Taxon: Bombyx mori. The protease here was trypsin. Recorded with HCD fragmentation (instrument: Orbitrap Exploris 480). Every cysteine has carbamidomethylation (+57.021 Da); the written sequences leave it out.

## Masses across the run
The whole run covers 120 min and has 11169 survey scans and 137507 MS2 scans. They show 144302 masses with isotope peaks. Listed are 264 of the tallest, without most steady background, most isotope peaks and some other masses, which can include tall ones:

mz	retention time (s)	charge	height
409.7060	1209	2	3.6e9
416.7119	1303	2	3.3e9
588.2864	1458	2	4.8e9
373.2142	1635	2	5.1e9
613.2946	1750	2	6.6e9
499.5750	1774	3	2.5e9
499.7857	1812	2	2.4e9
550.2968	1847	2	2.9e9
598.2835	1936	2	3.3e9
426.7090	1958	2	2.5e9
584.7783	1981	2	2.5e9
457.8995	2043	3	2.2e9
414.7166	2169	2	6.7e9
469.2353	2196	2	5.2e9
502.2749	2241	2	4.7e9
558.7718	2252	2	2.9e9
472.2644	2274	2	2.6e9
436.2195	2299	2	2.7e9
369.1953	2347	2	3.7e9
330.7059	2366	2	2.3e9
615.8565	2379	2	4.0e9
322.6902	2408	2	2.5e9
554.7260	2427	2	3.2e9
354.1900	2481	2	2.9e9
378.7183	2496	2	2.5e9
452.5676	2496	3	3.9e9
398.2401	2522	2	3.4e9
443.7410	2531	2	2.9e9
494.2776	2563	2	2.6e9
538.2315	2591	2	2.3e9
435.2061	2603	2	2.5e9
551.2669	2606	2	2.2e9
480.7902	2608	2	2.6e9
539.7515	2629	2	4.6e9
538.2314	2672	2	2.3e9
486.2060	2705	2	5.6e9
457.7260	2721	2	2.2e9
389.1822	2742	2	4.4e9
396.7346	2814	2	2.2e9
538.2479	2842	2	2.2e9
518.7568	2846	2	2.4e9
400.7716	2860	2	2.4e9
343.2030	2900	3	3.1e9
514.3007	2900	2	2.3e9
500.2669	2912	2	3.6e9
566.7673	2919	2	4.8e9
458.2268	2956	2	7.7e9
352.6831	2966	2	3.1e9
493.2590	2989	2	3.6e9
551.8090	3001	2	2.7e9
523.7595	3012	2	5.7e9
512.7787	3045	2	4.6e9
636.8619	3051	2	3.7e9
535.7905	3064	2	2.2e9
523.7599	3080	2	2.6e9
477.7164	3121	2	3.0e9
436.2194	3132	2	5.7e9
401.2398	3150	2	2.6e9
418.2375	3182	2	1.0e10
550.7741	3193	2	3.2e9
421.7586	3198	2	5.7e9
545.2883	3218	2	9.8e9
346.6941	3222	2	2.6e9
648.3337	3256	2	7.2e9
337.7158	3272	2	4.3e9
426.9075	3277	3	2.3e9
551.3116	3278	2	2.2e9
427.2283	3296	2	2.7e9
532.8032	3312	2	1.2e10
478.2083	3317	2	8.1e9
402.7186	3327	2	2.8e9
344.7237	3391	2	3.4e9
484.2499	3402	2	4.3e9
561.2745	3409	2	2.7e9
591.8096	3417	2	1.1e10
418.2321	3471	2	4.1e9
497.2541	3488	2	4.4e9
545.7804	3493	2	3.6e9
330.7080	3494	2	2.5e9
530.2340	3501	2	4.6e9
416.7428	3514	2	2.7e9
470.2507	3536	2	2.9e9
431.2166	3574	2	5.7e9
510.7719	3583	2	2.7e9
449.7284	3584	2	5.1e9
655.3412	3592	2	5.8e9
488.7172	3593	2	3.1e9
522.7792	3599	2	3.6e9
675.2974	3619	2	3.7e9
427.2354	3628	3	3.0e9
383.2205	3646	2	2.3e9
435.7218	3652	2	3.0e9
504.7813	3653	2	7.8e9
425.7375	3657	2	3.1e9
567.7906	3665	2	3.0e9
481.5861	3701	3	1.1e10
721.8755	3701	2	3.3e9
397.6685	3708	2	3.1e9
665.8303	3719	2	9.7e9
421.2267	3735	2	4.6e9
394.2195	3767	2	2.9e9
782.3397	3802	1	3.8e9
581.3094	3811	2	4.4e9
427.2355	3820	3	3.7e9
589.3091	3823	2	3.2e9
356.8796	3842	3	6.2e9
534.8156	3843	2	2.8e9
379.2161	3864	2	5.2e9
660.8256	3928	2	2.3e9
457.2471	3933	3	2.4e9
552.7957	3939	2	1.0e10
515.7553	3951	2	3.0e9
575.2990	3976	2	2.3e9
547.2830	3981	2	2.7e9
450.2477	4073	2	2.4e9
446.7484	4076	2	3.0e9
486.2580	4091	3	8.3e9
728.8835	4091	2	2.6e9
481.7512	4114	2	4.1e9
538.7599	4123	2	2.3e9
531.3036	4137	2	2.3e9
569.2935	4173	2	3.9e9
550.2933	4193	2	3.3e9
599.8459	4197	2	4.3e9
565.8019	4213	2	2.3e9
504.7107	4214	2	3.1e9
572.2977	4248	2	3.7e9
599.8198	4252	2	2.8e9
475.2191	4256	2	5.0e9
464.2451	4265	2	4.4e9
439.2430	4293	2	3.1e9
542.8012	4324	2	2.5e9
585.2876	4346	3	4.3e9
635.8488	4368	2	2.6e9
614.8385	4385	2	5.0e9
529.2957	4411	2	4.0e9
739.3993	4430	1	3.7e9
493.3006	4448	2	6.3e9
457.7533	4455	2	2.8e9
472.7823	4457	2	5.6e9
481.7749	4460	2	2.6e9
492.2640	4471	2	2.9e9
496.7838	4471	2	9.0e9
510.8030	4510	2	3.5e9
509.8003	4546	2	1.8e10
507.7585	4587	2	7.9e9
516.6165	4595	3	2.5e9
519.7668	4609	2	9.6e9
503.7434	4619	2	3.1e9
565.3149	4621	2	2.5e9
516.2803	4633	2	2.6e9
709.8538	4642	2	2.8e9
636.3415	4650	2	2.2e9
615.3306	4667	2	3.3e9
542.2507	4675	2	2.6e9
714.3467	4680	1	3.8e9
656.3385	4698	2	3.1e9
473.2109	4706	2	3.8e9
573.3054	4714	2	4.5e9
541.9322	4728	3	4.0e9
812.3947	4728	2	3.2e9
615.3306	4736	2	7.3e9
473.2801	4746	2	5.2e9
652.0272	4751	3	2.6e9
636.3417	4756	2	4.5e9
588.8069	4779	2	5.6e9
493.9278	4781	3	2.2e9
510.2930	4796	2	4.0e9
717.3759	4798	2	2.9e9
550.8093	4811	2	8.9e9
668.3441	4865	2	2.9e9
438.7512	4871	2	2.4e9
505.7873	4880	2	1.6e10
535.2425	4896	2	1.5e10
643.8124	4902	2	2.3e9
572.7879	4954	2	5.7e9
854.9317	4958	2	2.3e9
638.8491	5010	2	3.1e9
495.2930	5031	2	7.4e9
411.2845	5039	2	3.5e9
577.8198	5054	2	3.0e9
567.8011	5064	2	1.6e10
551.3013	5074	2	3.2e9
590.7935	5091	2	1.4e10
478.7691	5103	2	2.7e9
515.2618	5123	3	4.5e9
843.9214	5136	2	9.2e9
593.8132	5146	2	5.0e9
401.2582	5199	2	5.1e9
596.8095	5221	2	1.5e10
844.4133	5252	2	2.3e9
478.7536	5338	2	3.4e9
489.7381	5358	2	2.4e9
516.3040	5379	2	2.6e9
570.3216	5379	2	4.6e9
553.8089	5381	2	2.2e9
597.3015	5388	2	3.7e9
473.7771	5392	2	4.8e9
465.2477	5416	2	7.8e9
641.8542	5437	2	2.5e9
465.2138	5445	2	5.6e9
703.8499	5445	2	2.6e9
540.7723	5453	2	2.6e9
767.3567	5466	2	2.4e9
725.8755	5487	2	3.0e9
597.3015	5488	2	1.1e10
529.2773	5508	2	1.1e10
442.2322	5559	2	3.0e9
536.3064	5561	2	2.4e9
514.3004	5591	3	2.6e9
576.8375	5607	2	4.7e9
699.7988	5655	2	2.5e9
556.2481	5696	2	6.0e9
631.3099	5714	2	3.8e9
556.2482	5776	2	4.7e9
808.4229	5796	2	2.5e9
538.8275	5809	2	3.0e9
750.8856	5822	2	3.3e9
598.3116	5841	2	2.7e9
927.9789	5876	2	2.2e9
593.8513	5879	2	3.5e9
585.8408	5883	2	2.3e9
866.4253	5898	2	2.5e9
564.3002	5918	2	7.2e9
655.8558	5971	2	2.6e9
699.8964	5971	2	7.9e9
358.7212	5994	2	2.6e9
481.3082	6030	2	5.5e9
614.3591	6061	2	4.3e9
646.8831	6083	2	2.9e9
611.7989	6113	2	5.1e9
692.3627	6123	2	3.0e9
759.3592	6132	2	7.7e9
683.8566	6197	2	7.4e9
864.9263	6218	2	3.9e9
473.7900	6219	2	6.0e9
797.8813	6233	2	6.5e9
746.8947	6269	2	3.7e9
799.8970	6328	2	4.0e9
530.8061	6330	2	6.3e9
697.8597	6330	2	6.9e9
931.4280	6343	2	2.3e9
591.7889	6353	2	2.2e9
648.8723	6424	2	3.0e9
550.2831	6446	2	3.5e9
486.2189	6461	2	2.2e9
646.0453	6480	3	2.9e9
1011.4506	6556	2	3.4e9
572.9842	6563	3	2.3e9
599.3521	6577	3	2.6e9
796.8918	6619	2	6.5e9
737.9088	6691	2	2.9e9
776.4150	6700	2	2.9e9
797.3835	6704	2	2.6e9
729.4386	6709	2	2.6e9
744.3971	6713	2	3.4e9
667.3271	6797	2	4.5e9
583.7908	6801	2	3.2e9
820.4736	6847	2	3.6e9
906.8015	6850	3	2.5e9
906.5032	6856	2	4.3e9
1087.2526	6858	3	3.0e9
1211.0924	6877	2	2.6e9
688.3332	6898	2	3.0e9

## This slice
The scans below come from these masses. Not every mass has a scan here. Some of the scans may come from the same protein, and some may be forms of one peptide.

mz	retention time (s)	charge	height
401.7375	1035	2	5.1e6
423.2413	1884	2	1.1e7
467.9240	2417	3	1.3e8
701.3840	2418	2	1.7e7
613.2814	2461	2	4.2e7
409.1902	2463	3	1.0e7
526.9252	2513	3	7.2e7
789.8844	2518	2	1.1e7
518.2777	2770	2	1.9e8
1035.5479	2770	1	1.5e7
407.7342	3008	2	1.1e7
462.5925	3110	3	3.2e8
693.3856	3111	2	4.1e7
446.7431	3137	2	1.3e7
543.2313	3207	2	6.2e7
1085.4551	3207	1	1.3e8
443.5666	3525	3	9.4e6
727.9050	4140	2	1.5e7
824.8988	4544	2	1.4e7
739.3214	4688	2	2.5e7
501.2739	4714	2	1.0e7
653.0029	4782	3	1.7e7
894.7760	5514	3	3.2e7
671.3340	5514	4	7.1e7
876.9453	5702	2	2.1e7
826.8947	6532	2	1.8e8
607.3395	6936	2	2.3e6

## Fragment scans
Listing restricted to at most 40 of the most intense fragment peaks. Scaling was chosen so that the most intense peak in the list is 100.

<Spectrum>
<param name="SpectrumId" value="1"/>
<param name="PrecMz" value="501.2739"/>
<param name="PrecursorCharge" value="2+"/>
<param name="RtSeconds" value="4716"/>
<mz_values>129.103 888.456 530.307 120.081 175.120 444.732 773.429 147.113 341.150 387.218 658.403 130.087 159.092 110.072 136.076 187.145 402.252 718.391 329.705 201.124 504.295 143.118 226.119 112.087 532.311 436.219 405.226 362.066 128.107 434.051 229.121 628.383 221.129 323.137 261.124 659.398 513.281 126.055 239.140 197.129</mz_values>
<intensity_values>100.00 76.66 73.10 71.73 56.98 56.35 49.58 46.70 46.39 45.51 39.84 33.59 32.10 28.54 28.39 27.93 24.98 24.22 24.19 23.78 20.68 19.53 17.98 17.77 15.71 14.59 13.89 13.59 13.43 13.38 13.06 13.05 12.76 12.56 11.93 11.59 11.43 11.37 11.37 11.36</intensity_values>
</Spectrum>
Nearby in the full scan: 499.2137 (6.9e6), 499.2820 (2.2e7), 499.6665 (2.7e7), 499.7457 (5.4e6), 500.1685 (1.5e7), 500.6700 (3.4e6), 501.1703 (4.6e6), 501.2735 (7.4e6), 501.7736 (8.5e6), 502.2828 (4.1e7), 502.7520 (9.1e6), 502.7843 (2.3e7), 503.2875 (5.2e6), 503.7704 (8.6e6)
Ion assignments:
* 112.09 = immonium R-NH3
* 175.12 = y1
* 201.12 = a2
* 229.12 = b2
* 329.71 = y5++
* 387.22 = y6++
* 436.22 = y7-NH3++
* 444.73 = y7++
* 513.28 = y4-NH3
* 530.31 = y4
* 658.40 = y5
* 773.43 = y6
* 888.46 = y7
Sequence: IDDKQNLR
Probability: 99%
Protein: thioredoxin-dependent peroxiredoxin (692638, A0A8R2G729)

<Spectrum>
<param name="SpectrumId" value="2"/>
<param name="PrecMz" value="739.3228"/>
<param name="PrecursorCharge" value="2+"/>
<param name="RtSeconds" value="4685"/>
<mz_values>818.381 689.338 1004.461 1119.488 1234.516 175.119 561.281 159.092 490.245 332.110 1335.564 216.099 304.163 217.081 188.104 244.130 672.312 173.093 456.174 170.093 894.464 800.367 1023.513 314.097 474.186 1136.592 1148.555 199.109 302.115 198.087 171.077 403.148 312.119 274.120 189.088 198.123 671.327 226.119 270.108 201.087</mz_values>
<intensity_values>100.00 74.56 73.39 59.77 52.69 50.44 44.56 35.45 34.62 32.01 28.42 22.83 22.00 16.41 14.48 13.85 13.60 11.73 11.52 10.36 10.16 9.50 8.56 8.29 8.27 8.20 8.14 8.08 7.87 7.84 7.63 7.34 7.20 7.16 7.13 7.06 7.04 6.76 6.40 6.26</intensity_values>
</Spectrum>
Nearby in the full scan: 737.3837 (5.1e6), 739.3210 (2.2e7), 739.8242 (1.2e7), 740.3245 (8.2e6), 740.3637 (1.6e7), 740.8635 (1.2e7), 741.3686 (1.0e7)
Ion assignments:
* 159.09 = immonium W
* 173.09 = int. AT
* 175.12 = y1
* 189.09 = int. TD-CO
* 217.08 = int. TD
* 226.12 = b3-H2O
* 244.13 = b3
* 274.12 = int. DW-CO
* 302.12 = int. DW
* 304.16 = y2
* 314.10 = int. TDD-H2O
* 332.11 = int. TDD
* 403.15 = int. ATDD
* 456.17 = b5-H2O
* 474.19 = b5
* 490.25 = y3
* 561.28 = y4
* 671.33 = y5-H2O
* 672.31 = y5-NH3
* 689.34 = y5
* 800.37 = y6-H2O
* 818.38 = y6
* 1004.46 = y7
* 1119.49 = y8
* 1234.52 = y9
* 1335.56 = y10
Sequence: AATDDWEQAWER
Probability: 99%
Protein: Coatomer subunit gamma (copg1, Q9NKX3)

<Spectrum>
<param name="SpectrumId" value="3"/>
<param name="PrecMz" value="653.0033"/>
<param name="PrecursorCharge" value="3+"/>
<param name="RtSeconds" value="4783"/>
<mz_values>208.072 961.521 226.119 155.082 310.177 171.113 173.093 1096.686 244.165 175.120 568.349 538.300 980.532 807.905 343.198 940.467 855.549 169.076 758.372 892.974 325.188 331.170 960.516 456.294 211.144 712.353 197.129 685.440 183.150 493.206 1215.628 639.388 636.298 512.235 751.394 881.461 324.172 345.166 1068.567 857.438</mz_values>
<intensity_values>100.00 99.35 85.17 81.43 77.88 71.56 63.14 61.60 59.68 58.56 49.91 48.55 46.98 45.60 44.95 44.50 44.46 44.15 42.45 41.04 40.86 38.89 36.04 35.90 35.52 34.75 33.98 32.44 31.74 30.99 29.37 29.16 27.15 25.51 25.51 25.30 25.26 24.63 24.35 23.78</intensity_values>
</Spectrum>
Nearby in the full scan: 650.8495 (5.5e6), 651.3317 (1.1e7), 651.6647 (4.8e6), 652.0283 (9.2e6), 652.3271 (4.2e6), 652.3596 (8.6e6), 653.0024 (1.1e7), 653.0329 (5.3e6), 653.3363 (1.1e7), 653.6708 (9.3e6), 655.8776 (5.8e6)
Ion assignments:
* 155.08 = b2-H2O
* 171.11 = int. AV
* 173.09 = b2
* 226.12 = b3-H2O
* 310.18 = y2
* 325.19 = b4-H2O
* 343.20 = b4
* 512.24 = y4
* 538.30 = b6-H2O
* 712.35 = y6
* 758.37 = y13++
* 807.91 = y14++
* 857.44 = y15++
* 940.47 = y8
* 1068.57 = y9
* 1215.63 = y10
Sequence: ATAVVNGEFKDISLSDYK
Probability: 99%
Protein: thioredoxin-dependent peroxiredoxin (692638, A0A8R2G729)

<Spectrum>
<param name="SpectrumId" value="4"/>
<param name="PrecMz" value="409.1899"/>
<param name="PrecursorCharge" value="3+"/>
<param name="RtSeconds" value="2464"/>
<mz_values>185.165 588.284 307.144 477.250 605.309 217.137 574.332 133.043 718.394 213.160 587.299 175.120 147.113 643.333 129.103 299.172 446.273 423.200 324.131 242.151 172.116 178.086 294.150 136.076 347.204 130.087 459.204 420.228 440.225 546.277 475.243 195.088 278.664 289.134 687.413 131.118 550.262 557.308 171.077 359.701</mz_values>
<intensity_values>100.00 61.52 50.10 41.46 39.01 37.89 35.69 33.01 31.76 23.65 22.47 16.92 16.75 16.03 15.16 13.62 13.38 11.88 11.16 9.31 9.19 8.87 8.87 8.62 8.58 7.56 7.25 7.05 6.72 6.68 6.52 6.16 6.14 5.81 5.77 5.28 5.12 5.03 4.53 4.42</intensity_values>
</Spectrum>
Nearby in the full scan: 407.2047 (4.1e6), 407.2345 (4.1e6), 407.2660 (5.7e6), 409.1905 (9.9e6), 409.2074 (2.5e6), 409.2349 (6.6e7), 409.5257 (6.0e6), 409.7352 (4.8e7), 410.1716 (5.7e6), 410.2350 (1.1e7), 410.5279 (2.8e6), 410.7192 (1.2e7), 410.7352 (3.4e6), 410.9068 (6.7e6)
Ion assignments:
* 133.04 = immonium C(cam)
* 175.12 = y1
* 195.09 = b2
* 324.13 = b3
* 423.20 = b4
* 475.24 = y3
* 546.28 = y4
* 643.33 = y5
Sequence: HGEVCPANWR
Probability: 90%
Protein: thioredoxin-dependent peroxiredoxin (692638, A0A8R2G729)

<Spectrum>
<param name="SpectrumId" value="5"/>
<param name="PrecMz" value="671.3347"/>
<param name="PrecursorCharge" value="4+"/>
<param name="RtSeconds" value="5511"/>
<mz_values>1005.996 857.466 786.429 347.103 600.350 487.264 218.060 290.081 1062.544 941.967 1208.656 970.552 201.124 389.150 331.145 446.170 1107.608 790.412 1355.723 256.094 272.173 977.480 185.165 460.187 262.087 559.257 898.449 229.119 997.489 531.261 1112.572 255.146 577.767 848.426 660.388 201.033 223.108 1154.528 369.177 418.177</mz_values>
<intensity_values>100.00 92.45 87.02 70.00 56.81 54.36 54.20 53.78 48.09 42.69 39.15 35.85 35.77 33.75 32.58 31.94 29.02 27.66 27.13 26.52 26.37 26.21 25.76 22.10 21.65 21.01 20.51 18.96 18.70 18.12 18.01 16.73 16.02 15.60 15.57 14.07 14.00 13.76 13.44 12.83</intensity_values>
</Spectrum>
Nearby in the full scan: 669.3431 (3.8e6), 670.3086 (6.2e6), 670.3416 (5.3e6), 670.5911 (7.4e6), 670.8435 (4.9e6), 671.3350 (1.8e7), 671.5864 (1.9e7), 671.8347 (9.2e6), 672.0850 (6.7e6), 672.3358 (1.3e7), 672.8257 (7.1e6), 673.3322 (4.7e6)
Ion assignments:
* 201.12 = int. EV-CO
* 218.06 = int. GC
* 229.12 = int. EV
* 255.15 = y2-NH3
* 262.09 = int. CE-CO
* 272.17 = y2
* 290.08 = int. CE
* 331.15 = b3
* 347.10 = int. GCE
* 389.15 = int. CEV
* 446.17 = int. GCEV
* 460.19 = b4
* 487.26 = y4
* 531.26 = a5
* 559.26 = b5
* 600.35 = y5
* 786.43 = y6
* 790.41 = y13++
* 857.47 = y7
* 898.45 = y15++
* 941.97 = y16++
* 970.55 = y8
* 977.48 = y17++
* 997.49 = y18-NH3++
* 1006.00 = y18++
* 1062.54 = y19++
* 1107.61 = y9
* 1208.66 = y10
* 1355.72 = y11
Sequence: IGCEVLGASTDSHFTHLAWINTPR
Probability: 99%
Protein: thioredoxin-dependent peroxiredoxin (692638, A0A8R2G729)

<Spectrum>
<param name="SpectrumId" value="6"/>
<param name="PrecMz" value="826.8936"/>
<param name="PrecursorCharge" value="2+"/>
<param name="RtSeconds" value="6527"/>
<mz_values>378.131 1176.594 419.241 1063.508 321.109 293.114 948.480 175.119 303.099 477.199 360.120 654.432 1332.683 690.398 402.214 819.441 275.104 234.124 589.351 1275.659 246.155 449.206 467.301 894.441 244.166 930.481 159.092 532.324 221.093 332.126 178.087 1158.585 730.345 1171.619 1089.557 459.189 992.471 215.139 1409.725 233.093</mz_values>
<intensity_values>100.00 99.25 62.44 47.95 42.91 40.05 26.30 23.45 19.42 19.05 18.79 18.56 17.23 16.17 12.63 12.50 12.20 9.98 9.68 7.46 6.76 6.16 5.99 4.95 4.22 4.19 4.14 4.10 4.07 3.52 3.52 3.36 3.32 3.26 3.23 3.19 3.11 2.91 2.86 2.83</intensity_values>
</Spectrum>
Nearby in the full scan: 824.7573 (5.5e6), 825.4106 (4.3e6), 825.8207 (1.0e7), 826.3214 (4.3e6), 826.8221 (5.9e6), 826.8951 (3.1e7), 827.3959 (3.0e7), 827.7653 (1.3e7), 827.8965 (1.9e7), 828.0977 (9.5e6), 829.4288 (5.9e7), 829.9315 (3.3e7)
Ion assignments:
* 175.12 = y1
* 221.09 = int. YG
* 293.11 = a2
* 303.10 = b2-H2O
* 321.11 = b2
* 360.12 = b3-H2O
* 378.13 = b3
* 402.21 = y3-NH3
* 419.24 = y3
* 449.21 = a4
* 459.19 = b4-H2O
* 477.20 = b4
* 532.32 = y4
* 589.35 = y5
* 690.40 = y6
* 819.44 = y7
* 948.48 = y8
* 1063.51 = y9
* 1158.59 = y10-H2O
* 1176.59 = y10
* 1275.66 = y11
* 1332.68 = y12
Sequence: [Acetyl]-DYGVLDEETGIPFR
Probability: 70%
Protein: thioredoxin-dependent peroxiredoxin (692638, A0A8R2G729), if the peptide is right

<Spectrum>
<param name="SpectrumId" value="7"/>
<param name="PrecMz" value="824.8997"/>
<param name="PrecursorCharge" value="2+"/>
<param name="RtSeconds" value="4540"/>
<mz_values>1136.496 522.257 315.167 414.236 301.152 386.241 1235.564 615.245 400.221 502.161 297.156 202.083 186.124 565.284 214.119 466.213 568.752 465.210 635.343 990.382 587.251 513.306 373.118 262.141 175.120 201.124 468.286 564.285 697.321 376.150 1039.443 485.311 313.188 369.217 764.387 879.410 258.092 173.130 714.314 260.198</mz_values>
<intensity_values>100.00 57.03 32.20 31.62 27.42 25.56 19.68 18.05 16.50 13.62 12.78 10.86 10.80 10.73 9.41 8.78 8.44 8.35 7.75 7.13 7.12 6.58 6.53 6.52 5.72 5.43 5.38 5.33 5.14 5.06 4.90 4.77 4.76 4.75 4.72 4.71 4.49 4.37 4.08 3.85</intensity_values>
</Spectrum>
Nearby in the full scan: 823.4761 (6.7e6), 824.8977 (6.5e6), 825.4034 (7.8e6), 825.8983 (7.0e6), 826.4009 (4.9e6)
Ion assignments:
* 173.13 = a2
* 186.12 = int. NV-CO
* 201.12 = b2
* 202.08 = int. SN
* 214.12 = int. NV
* 258.09 = int. PC
* 262.14 = y2
* 297.16 = b3-H2O
* 301.15 = int. SNV
* 313.19 = int. NVV
* 315.17 = b3
* 373.12 = int. PCD
* 376.15 = int. PYD
* 386.24 = a4
* 400.22 = int. SNVV
* 414.24 = b4
* 485.31 = a5
* 502.16 = int. PCDE
* 513.31 = b5
* 522.26 = y4
* 568.75 = y9++
* 615.25 = int. PCDEL
* 635.34 = y5
* 764.39 = y6
* 879.41 = y7
* 1039.44 = y8
* 1136.50 = y9
* 1235.56 = y10
Sequence: ISNVVPCDELPYDK
Probability: 99%
Protein: Coatomer subunit gamma (copg1, Q9NKX3)

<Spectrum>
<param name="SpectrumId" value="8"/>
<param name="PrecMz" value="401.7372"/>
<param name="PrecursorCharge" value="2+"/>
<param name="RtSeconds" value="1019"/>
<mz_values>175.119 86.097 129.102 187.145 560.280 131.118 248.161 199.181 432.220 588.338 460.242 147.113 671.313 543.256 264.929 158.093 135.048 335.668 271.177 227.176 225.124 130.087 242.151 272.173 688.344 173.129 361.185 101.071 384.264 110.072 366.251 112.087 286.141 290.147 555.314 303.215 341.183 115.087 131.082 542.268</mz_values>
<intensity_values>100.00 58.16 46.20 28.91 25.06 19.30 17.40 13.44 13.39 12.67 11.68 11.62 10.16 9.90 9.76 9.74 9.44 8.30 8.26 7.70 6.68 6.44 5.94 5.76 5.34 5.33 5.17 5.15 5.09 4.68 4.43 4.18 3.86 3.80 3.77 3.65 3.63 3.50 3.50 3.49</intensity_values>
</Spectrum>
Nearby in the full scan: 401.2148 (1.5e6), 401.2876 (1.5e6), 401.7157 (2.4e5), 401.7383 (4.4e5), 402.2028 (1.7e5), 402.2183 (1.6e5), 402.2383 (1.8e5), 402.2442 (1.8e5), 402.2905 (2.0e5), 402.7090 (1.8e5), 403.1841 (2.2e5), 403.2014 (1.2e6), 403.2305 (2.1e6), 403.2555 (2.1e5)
Ion assignments:
* 86.10 = immonium L/I
* 129.10 = y1-H2O
* 130.09 = y1-NH3
* 147.11 = y1
* 187.15 = a2
* 248.16 = y2
* 341.18 = int. KPD
* 460.24 = y4
* 555.31 = b5
* 588.34 = y5
Sequence: TIKPDTK
Probability: 95%
Protein: thioredoxin-dependent peroxiredoxin (692638, A0A8R2G729)

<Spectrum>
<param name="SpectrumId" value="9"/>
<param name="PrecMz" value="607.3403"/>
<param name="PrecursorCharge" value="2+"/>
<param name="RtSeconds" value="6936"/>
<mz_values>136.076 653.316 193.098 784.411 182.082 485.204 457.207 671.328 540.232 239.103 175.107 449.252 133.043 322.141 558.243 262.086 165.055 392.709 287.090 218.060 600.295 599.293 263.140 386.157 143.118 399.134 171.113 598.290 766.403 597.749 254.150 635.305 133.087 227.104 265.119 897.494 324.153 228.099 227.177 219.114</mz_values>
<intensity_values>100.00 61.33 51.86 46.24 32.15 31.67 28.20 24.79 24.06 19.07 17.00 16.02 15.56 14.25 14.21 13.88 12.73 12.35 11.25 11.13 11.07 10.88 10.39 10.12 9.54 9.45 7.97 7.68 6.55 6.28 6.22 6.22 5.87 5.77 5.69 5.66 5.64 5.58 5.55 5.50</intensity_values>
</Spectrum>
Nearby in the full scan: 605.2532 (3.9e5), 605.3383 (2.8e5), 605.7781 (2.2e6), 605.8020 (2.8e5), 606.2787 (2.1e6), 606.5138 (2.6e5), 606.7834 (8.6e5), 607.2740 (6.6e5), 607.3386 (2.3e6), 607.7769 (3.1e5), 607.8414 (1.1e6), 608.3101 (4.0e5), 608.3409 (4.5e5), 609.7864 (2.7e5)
Ion assignments:
* 175.11 = y2
* 287.09 = b2
* 386.16 = b3
* 540.23 = b5-H2O
* 558.24 = b5
* 653.32 = b6-H2O
* 671.33 = b6
* 766.40 = b7-H2O
* 784.41 = b7
* 897.49 = b8
Sequence: [Acetyl]-EDVATLLLAAVG
Probability: 85%
Protein: Coatomer subunit gamma (copg1, Q9NKX3)

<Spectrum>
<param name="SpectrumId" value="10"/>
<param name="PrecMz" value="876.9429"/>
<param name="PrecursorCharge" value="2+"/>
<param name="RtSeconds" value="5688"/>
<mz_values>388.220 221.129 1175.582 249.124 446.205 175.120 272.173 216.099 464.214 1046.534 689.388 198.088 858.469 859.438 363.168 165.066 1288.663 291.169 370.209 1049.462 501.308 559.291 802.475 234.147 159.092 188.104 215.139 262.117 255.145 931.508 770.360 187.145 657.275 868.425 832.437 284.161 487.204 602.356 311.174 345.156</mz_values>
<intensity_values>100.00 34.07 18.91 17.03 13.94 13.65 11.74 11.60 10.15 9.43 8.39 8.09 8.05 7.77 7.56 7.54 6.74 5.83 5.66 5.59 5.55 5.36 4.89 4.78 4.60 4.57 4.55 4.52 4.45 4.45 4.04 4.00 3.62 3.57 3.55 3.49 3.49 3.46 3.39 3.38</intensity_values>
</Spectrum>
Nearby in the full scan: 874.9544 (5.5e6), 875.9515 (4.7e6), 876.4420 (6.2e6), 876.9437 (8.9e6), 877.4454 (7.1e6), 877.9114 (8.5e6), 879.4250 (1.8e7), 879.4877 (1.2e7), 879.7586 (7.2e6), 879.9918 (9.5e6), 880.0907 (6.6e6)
Ion assignments:
* 187.15 = int. TI-CO
* 188.10 = int. NT-CO
* 198.09 = int. NT-H2O
* 215.14 = int. TI
* 216.10 = int. NT
* 221.13 = a2
* 234.15 = y2
* 249.12 = b2
* 291.17 = y3
* 345.16 = b3-H2O
* 363.17 = b3
* 370.21 = y4-H2O
* 388.22 = y4
* 446.21 = b4-H2O
* 464.21 = b4
* 487.20 = int. IEDE
* 501.31 = y5
* 559.29 = b5-H2O
* 602.36 = y6
* 689.39 = y7
* 802.48 = y8
* 931.51 = y9
* 1046.53 = y10
* 1175.58 = y11
* 1288.66 = y12
Sequence: TFNTIEDELSTIPGSK as its M+1 isotope
Probability: 99%
Protein: Ribosomal protein L1 (A0A8R2AGZ1)

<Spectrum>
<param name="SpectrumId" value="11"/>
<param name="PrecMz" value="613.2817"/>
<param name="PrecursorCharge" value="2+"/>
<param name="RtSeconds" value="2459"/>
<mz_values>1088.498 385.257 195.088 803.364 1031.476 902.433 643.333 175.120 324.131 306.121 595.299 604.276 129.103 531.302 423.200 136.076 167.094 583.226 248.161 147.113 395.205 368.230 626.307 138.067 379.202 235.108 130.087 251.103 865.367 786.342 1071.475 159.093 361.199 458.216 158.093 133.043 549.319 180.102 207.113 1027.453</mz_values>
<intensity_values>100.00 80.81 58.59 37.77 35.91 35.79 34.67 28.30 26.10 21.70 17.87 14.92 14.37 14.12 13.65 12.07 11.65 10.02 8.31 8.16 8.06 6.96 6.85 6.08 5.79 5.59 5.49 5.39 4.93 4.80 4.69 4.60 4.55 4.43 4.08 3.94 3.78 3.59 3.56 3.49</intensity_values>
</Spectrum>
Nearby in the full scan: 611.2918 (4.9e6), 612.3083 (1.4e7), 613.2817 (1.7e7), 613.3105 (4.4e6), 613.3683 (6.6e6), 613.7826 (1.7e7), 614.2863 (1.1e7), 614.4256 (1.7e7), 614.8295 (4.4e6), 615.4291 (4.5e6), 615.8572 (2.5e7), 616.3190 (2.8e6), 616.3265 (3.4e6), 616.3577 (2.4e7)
Same neutral mass as scan 4, in a different charge state and at about the same time. The peaks in common include that scan's b2, b3, b4, y1 and y5.
Ion assignments:
* 133.04 = immonium C(cam)
* 158.09 = y1-NH3
* 159.09 = immonium W
* 167.09 = a2
* 175.12 = y1
* 195.09 = b2
* 306.12 = b3-H2O
* 324.13 = b3
* 361.20 = y2
* 395.21 = a4
* 423.20 = b4
* 458.22 = y3-NH3
* 583.23 = b5
* 604.28 = prec-H2O++
* 626.31 = y5-NH3
* 643.33 = y5
* 786.34 = y6-NH3
* 803.36 = y6
* 865.37 = b8
* 902.43 = y7
* 1031.48 = y8
* 1071.48 = y9-NH3
* 1088.50 = y9
Sequence: HGEVCPANWR
Probability: 99%
Protein: thioredoxin-dependent peroxiredoxin (692638, A0A8R2G729)

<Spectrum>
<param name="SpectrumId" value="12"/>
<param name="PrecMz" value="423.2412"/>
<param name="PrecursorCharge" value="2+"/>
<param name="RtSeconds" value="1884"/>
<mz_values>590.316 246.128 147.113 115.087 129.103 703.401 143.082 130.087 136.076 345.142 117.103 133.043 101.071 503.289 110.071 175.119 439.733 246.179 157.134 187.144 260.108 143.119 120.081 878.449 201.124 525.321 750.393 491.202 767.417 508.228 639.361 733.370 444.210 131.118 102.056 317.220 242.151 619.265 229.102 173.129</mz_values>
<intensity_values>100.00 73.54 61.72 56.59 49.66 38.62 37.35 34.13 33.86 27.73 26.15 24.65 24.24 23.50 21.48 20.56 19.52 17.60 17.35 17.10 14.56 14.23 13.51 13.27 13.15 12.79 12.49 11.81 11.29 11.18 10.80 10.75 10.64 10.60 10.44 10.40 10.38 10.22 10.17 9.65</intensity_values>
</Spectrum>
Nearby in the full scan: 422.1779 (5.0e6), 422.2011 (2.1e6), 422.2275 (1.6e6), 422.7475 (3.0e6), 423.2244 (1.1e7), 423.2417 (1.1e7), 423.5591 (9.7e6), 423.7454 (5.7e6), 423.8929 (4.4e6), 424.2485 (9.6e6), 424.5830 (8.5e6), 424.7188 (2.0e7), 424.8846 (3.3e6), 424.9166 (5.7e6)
Ion assignments:
* 102.06 = immonium E
* 115.09 = a2
* 129.10 = y1-H2O
* 130.09 = y1-NH3
* 143.08 = b2
* 147.11 = y1
* 246.18 = y2
* 317.22 = y3
* 345.14 = int. SGEA
* 503.29 = y5
* 590.32 = y6
* 703.40 = y7
Sequence: AAISGEAVK
Probability: 99%
Protein: Coatomer subunit gamma (copg1, Q9NKX3)

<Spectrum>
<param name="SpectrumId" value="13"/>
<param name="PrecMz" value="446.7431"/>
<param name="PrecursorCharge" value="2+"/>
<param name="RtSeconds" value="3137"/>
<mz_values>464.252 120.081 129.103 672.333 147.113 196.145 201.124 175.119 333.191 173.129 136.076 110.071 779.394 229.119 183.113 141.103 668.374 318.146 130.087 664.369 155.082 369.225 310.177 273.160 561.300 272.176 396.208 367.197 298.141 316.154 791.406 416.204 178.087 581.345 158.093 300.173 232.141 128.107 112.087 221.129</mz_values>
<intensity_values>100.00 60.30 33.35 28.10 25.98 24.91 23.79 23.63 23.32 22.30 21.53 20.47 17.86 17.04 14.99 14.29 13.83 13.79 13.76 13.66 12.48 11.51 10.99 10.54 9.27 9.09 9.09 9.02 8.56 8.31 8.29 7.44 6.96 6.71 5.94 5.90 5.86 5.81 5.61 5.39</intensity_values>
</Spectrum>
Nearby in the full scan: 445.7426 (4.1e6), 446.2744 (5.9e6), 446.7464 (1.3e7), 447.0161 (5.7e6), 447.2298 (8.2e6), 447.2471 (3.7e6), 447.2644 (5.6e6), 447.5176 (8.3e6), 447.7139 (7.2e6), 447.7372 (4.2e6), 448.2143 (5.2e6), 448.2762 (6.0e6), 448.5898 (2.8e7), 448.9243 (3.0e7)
Ion assignments:
* 129.10 = y1-H2O
* 130.09 = y1-NH3
* 136.08 = immonium Y
* 147.11 = y1
* 201.12 = a2
* 229.12 = b2
* 298.14 = b3-H2O
* 310.18 = y2
* 316.15 = b3
* 318.15 = int. PGY
* 367.20 = y3
* 464.25 = y4
* 664.37 = y6
* 779.39 = y7
Sequence: LDSIPGYK
Probability: 98%
Protein: Coatomer subunit gamma (copg1, Q9NKX3)

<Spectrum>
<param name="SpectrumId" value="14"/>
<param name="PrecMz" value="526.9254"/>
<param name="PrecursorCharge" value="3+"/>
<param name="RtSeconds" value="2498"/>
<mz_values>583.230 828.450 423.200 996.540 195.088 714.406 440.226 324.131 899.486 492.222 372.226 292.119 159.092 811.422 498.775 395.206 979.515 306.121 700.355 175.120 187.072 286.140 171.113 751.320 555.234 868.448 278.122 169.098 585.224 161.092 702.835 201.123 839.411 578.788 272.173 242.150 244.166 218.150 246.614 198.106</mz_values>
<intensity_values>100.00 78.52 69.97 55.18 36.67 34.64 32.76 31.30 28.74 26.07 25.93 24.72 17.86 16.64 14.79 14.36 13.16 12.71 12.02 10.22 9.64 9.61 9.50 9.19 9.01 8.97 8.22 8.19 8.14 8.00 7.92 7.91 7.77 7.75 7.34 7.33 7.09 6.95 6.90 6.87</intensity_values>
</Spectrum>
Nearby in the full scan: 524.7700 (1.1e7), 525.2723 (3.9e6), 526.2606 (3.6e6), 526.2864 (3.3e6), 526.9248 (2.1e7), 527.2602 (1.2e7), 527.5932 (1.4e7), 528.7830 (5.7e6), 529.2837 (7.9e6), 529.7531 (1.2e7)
Relative to scan 11, the neutral mass is about 353.21 Da heavier. Shared peaks include that scan's b2, b3, b4 and b5. Shifted by that mass: scan 11's y2 to 714.41 (y6 here), y5 to 996.54 (y9 here).
Ion assignments:
* 159.09 = immonium W
* 169.10 = int. PA
* 187.07 = int. GE
* 195.09 = b2
* 201.12 = y2-NH3
* 218.15 = y2
* 286.14 = int. GEV
* 292.12 = b5++
* 306.12 = b3-H2O
* 324.13 = b3
* 372.23 = y4
* 395.21 = a4
* 423.20 = b4
* 498.78 = y9++
* 555.23 = a5
* 578.79 = y10++
* 583.23 = b5
* 714.41 = y6
* 751.32 = b7
* 811.42 = y7-NH3
* 828.45 = y7
* 899.49 = y8
* 979.52 = y9-NH3
* 996.54 = y9
Sequence: HGEVCPANWRPGAK
Probability: 99%
Protein: thioredoxin-dependent peroxiredoxin (692638, A0A8R2G729)

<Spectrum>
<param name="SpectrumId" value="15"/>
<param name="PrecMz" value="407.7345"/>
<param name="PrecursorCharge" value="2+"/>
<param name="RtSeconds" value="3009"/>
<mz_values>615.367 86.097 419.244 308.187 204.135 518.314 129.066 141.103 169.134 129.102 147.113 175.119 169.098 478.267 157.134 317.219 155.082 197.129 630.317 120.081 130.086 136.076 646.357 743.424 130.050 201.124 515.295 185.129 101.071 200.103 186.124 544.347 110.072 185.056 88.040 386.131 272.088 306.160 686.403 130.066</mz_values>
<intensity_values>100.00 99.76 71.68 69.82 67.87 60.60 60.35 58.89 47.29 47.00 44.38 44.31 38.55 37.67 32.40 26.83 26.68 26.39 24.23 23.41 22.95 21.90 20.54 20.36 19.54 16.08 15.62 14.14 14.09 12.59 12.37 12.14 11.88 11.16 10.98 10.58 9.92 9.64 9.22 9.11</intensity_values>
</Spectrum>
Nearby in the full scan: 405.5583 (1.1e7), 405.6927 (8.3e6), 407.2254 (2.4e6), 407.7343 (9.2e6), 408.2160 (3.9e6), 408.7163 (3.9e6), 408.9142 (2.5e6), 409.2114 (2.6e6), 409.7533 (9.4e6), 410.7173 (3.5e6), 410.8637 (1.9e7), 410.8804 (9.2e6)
Ion assignments:
* 86.10 = immonium L/I
* 101.07 = a2
* 129.07 = b2
* 141.10 = int. AP-CO
* 169.10 = int. AP
* 169.13 = int. PV-CO
* 175.12 = y1
* 197.13 = int. PV
* 200.10 = b3
* 306.16 = y2
* 308.19 = y5++
* 419.24 = y3
* 518.31 = y4
* 615.37 = y5
* 686.40 = y6
* 743.42 = y7
Sequence: AGAPVLMR
Probability: 99%
Protein: Coatomer subunit gamma (copg1, Q9NKX3)

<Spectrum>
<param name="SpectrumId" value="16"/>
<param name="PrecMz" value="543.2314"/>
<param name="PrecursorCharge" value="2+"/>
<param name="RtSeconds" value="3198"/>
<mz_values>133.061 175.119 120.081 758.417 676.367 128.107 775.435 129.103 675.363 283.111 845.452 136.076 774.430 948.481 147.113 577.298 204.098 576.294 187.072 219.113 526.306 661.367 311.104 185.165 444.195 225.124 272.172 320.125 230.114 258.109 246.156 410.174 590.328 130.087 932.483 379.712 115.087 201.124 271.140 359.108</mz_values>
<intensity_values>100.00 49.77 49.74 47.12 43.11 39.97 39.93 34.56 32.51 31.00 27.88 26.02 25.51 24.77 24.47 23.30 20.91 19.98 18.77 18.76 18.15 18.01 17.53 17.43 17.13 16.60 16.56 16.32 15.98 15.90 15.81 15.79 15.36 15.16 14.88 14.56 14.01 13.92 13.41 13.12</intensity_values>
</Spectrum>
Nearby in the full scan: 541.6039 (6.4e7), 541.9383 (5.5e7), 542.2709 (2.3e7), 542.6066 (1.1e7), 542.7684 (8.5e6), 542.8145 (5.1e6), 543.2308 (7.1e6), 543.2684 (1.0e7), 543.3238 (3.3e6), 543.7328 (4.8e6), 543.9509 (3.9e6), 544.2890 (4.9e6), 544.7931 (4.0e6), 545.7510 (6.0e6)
Ion assignments:
* 115.09 = a2
* 120.08 = immonium F
* 133.06 = y1
* 136.08 = immonium Y
* 187.07 = y2-NH3
* 204.10 = y2
* 271.14 = b3
* 320.13 = int. FGD
Sequence: AAQEYFGDAN
Probability: 90%
Protein: thioredoxin-dependent peroxiredoxin (692638, A0A8R2G729)

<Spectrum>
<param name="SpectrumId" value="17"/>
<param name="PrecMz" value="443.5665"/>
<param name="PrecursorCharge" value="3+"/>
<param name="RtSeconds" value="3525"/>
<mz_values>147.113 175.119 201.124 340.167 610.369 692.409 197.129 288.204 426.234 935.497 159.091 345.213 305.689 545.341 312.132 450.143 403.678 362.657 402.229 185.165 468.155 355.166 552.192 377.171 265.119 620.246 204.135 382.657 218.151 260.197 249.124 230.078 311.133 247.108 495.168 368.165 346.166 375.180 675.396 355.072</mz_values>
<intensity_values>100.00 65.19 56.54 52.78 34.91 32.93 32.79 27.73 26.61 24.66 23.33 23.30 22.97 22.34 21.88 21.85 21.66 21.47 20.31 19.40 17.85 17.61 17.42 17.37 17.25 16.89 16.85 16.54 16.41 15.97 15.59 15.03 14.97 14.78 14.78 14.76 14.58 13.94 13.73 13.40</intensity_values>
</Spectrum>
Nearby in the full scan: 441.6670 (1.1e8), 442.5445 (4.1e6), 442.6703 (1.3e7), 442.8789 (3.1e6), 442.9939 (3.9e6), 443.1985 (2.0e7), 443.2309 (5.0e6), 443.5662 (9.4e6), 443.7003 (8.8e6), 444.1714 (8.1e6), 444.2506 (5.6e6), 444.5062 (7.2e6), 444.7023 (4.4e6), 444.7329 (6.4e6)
Ion assignments:
* 175.12 = y1
* 201.12 = a2
* 402.23 = y6-NH3++
* 545.34 = y4
* 692.41 = y5
* 935.50 = y7
Sequence: VEYDQFELKR as its M+2 isotope
Probability: 60%
Protein: Ribosomal protein L1 (A0A8R2AGZ1), if the peptide is right

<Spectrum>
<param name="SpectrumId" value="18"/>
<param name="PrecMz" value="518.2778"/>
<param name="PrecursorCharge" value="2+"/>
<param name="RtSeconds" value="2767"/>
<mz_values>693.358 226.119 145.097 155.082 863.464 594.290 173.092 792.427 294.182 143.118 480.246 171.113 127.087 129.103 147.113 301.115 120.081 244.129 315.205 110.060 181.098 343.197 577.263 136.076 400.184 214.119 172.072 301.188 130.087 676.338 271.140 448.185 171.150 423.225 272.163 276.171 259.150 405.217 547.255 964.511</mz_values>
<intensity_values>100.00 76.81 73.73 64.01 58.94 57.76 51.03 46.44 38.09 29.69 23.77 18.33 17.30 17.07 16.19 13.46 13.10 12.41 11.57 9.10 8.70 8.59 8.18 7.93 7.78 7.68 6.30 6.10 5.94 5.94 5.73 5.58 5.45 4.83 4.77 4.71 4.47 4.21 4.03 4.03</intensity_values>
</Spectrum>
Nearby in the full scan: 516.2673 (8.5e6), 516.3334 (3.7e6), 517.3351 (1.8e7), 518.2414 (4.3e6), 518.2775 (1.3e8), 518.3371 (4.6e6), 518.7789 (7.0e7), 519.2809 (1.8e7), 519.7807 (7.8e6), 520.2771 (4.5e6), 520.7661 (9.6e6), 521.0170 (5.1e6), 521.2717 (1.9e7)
Compared with scan 3, the neutral mass is about 921.45 Da lighter. The peaks in common include scan 3's b2 and b4. Moved by the same mass: scan 3's y10 to 294.18 (y2 here).
Ion assignments:
* 120.08 = immonium F
* 129.10 = y1-H2O
* 130.09 = y1-NH3
* 143.12 = int. AV-CO
* 145.10 = a2
* 147.11 = y1
* 155.08 = b2-H2O
* 171.11 = int. AV
* 172.07 = int. NG
* 173.09 = b2
* 214.12 = int. VN
* 226.12 = b3-H2O
* 244.13 = b3
* 271.14 = int. VNG
* 272.16 = int. TAV
* 276.17 = y2-H2O
* 294.18 = y2
* 301.12 = int. NGE
* 315.21 = a4
* 343.20 = b4
* 400.18 = int. VNGE
* 405.22 = y3-H2O
* 423.23 = y3
* 448.19 = int. NGEF
* 480.25 = y4
* 577.26 = y5-NH3
* 594.29 = y5
* 676.34 = y6-NH3
* 693.36 = y6
* 792.43 = y7
* 863.46 = y8
* 964.51 = y9
Sequence: ATAVVNGEFK
Probability: 99%
Protein: thioredoxin-dependent peroxiredoxin (692638, A0A8R2G729)

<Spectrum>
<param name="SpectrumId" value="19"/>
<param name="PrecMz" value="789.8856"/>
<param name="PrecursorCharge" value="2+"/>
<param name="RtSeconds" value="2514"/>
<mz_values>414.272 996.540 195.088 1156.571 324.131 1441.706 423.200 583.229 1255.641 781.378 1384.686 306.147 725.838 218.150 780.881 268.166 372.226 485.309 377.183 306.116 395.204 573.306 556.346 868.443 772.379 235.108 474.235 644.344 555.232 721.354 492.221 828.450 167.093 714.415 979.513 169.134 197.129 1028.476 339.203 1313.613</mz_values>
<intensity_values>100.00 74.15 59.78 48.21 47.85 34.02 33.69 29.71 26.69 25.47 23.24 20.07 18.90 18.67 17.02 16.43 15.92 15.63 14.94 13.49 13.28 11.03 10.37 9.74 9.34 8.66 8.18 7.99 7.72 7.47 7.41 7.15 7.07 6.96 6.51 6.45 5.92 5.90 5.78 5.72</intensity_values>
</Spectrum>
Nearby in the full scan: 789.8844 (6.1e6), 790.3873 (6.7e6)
Same neutral mass as scan 14, in a different charge state and at about the same time. The peaks in common include that scan's b2, b3, b4, b5, y2, y4, y7 and y9.
Ion assignments:
* 167.09 = a2
* 195.09 = b2
* 218.15 = y2
* 324.13 = b3
* 372.23 = y4
* 395.20 = a4
* 423.20 = b4
* 555.23 = a5
* 583.23 = b5
* 721.35 = y13++
* 780.88 = prec-H2O++
* 781.38 = prec-NH3++
* 828.45 = y7
* 979.51 = y9-NH3
* 996.54 = y9
* 1156.57 = y10
* 1255.64 = y11
* 1384.69 = y12
* 1441.71 = y13
Sequence: HGEVCPANWRPGAK
Probability: 99%
Protein: thioredoxin-dependent peroxiredoxin (692638, A0A8R2G729)

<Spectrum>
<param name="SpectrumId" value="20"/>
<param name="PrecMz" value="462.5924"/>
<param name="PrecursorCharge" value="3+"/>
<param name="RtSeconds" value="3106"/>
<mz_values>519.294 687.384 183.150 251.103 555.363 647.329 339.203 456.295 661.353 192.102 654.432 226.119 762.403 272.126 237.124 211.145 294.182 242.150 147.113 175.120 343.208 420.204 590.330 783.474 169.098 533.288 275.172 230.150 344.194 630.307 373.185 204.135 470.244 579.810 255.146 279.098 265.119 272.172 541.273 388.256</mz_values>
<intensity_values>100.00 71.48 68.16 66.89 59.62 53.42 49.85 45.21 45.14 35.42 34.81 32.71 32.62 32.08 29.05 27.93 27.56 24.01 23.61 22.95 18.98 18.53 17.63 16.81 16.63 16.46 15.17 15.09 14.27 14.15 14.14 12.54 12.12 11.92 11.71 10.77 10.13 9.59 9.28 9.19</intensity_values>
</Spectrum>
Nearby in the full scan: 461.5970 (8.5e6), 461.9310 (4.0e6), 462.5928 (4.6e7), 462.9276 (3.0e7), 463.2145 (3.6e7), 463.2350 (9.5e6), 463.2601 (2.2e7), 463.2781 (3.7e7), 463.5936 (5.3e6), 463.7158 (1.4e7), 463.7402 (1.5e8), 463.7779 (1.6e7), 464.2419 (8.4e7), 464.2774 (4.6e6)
Ion assignments:
* 147.11 = y1
* 183.15 = a2
* 211.15 = b2
* 294.18 = y2
* 339.20 = b3
* 344.19 = y6++
* 373.19 = int. PQF
* 470.24 = b4
* 519.29 = y4
* 579.81 = y10-NH3++
* 590.33 = y5
* 687.38 = y6
Sequence: PLQMTKPAPQFK
Probability: 99%
Protein: thioredoxin-dependent peroxiredoxin (692638, A0A8R2G729)

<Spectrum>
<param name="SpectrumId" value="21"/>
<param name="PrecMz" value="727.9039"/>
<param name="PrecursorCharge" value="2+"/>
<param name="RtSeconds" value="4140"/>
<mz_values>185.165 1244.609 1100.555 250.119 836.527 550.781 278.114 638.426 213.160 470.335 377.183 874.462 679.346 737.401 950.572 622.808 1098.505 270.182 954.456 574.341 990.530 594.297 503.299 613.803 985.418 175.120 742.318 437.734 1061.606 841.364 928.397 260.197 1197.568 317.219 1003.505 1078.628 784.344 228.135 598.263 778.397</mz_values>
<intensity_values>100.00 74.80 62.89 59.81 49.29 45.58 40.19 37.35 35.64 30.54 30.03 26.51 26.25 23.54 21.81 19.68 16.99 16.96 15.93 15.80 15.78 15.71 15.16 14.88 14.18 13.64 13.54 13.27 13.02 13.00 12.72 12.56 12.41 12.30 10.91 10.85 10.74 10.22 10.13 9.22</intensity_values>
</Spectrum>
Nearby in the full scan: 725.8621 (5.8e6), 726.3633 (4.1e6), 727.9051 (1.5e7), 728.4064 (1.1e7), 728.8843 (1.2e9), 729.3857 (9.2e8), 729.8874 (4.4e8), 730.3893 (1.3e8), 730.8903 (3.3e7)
Ion assignments:
* 250.12 = a2
* 260.20 = y2
* 278.11 = b2
* 377.18 = b3
* 470.34 = y4
* 638.43 = y6
* 836.53 = y8
* 950.57 = y9
* 1061.61 = y10-NH3
* 1078.63 = y10
Sequence: NYVQNPTPAPIIK
Probability: 99%
Protein: Ribosomal protein L1 (A0A8R2AGZ1)
Probably mixed in: VIGSPEHYAWGIK/2 at m/z 728.88, with b2 213.16, b3 270.18, y3 317.22, y4 503.30, y6 737.40, y7 874.46, y8 1003.51, y9 1100.56, b11 1197.57, y11 1244.61

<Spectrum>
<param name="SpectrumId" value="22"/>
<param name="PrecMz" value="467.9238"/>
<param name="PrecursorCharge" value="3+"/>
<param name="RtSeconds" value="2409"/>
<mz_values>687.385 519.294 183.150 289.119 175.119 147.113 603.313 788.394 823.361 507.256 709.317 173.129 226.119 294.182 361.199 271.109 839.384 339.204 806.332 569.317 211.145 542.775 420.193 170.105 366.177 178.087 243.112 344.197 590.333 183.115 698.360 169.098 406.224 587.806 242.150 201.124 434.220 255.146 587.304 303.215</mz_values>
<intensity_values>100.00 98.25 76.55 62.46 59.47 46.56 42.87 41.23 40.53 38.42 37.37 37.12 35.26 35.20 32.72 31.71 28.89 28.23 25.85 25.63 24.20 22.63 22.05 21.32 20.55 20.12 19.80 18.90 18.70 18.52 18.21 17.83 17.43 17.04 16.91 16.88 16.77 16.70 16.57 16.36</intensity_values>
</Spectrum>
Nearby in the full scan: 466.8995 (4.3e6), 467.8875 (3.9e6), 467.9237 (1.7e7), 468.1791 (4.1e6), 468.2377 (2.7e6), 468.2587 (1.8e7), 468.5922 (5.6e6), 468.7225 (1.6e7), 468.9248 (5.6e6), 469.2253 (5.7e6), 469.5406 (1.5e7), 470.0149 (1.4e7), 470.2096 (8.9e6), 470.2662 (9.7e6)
Relative to scan 20, this peptide measures about 15.99 Da heavier. Recurring here: that scan's b2, b3, y1, y2, y4, y5, y6 and y6++.
Ion assignments:
* 147.11 = y1
* 183.15 = a2
* 211.15 = b2
* 294.18 = y2
* 339.20 = b3
* 344.20 = y6++
* 519.29 = y4
* 587.30 = y10-H2O++
* 587.81 = y10-NH3++
* 590.33 = y5
* 687.39 = y6
* 698.36 = b6-NH3
Sequence: PLQM[Oxidation]TKPAPQFK
Probability: 99%
Protein: thioredoxin-dependent peroxiredoxin (692638, A0A8R2G729)

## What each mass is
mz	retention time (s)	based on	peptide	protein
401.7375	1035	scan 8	TIKPDTK	thioredoxin-dependent peroxiredoxin (A0A8R2G729)
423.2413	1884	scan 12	AAISGEAVK	copg1
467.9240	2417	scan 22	PLQM[Oxidation]TKPAPQFK	thioredoxin-dependent peroxiredoxin (A0A8R2G729)
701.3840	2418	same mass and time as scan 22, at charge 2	PLQM[Oxidation]TKPAPQFK	thioredoxin-dependent peroxiredoxin (A0A8R2G729)
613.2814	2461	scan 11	HGEVCPANWR	thioredoxin-dependent peroxiredoxin (A0A8R2G729)
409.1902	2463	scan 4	HGEVCPANWR	thioredoxin-dependent peroxiredoxin (A0A8R2G729)
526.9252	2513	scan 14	HGEVCPANWRPGAK	thioredoxin-dependent peroxiredoxin (A0A8R2G729)
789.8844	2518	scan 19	HGEVCPANWRPGAK	thioredoxin-dependent peroxiredoxin (A0A8R2G729)
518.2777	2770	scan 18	ATAVVNGEFK	thioredoxin-dependent peroxiredoxin (A0A8R2G729)
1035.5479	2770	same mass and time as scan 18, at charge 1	ATAVVNGEFK	thioredoxin-dependent peroxiredoxin (A0A8R2G729)
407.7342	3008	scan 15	AGAPVLMR	copg1
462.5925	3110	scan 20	PLQMTKPAPQFK	thioredoxin-dependent peroxiredoxin (A0A8R2G729)
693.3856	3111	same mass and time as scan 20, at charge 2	PLQMTKPAPQFK	thioredoxin-dependent peroxiredoxin (A0A8R2G729)
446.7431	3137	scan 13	LDSIPGYK	copg1
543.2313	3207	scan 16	AAQEYFGDAN	thioredoxin-dependent peroxiredoxin (A0A8R2G729)
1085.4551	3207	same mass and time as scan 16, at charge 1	AAQEYFGDAN	thioredoxin-dependent peroxiredoxin (A0A8R2G729)
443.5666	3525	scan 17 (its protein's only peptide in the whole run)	VEYDQFELKR as its M+2 isotope (uncertain)	Ribosomal protein L1 (A0A8R2AGZ1), if the peptide is right (rests on one peptide)
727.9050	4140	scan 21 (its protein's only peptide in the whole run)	NYVQNPTPAPIIK	Ribosomal protein L1 (A0A8R2AGZ1) (rests on one peptide)
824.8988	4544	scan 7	ISNVVPCDELPYDK	copg1
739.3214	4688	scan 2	AATDDWEQAWER	copg1
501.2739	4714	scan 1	IDDKQNLR	thioredoxin-dependent peroxiredoxin (A0A8R2G729)
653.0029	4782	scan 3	ATAVVNGEFKDISLSDYK	thioredoxin-dependent peroxiredoxin (A0A8R2G729)
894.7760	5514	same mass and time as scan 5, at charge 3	IGCEVLGASTDSHFTHLAWINTPR	thioredoxin-dependent peroxiredoxin (A0A8R2G729)
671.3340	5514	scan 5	IGCEVLGASTDSHFTHLAWINTPR	thioredoxin-dependent peroxiredoxin (A0A8R2G729)
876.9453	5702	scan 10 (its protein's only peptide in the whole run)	TFNTIEDELSTIPGSK as its M+1 isotope	Ribosomal protein L1 (A0A8R2AGZ1) (rests on one peptide)
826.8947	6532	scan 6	[Acetyl]-DYGVLDEETGIPFR (uncertain)	thioredoxin-dependent peroxiredoxin (A0A8R2G729), if the peptide is right
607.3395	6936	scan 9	[Acetyl]-EDVATLLLAAVG	copg1

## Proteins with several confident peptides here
- Scans 1, 3, 4, 5, 8, 11, 14, 16, 18, 19, 20 and 22: 9 peptides of thioredoxin-dependent peroxiredoxin (692638, A0A8R2G729). These scans cover residues 54-83, 117-140, 181-188 and 217-247 of its 247 residues. Scan 6 may belong here too.
- Scans 2, 7, 9, 12, 13 and 15: 6 peptides of Coatomer subunit gamma (copg1, Q9NKX3). These scans cover residues 672-693, 759-770, 804-812, 822-829 and 850-861 of its 861 residues.
- Scans 10 and 21: 2 peptides of Ribosomal protein L1 (A0A8R2AGZ1). These scans cover residues 45-57 and 325-340 of its 390 residues. Scan 17 may belong here too.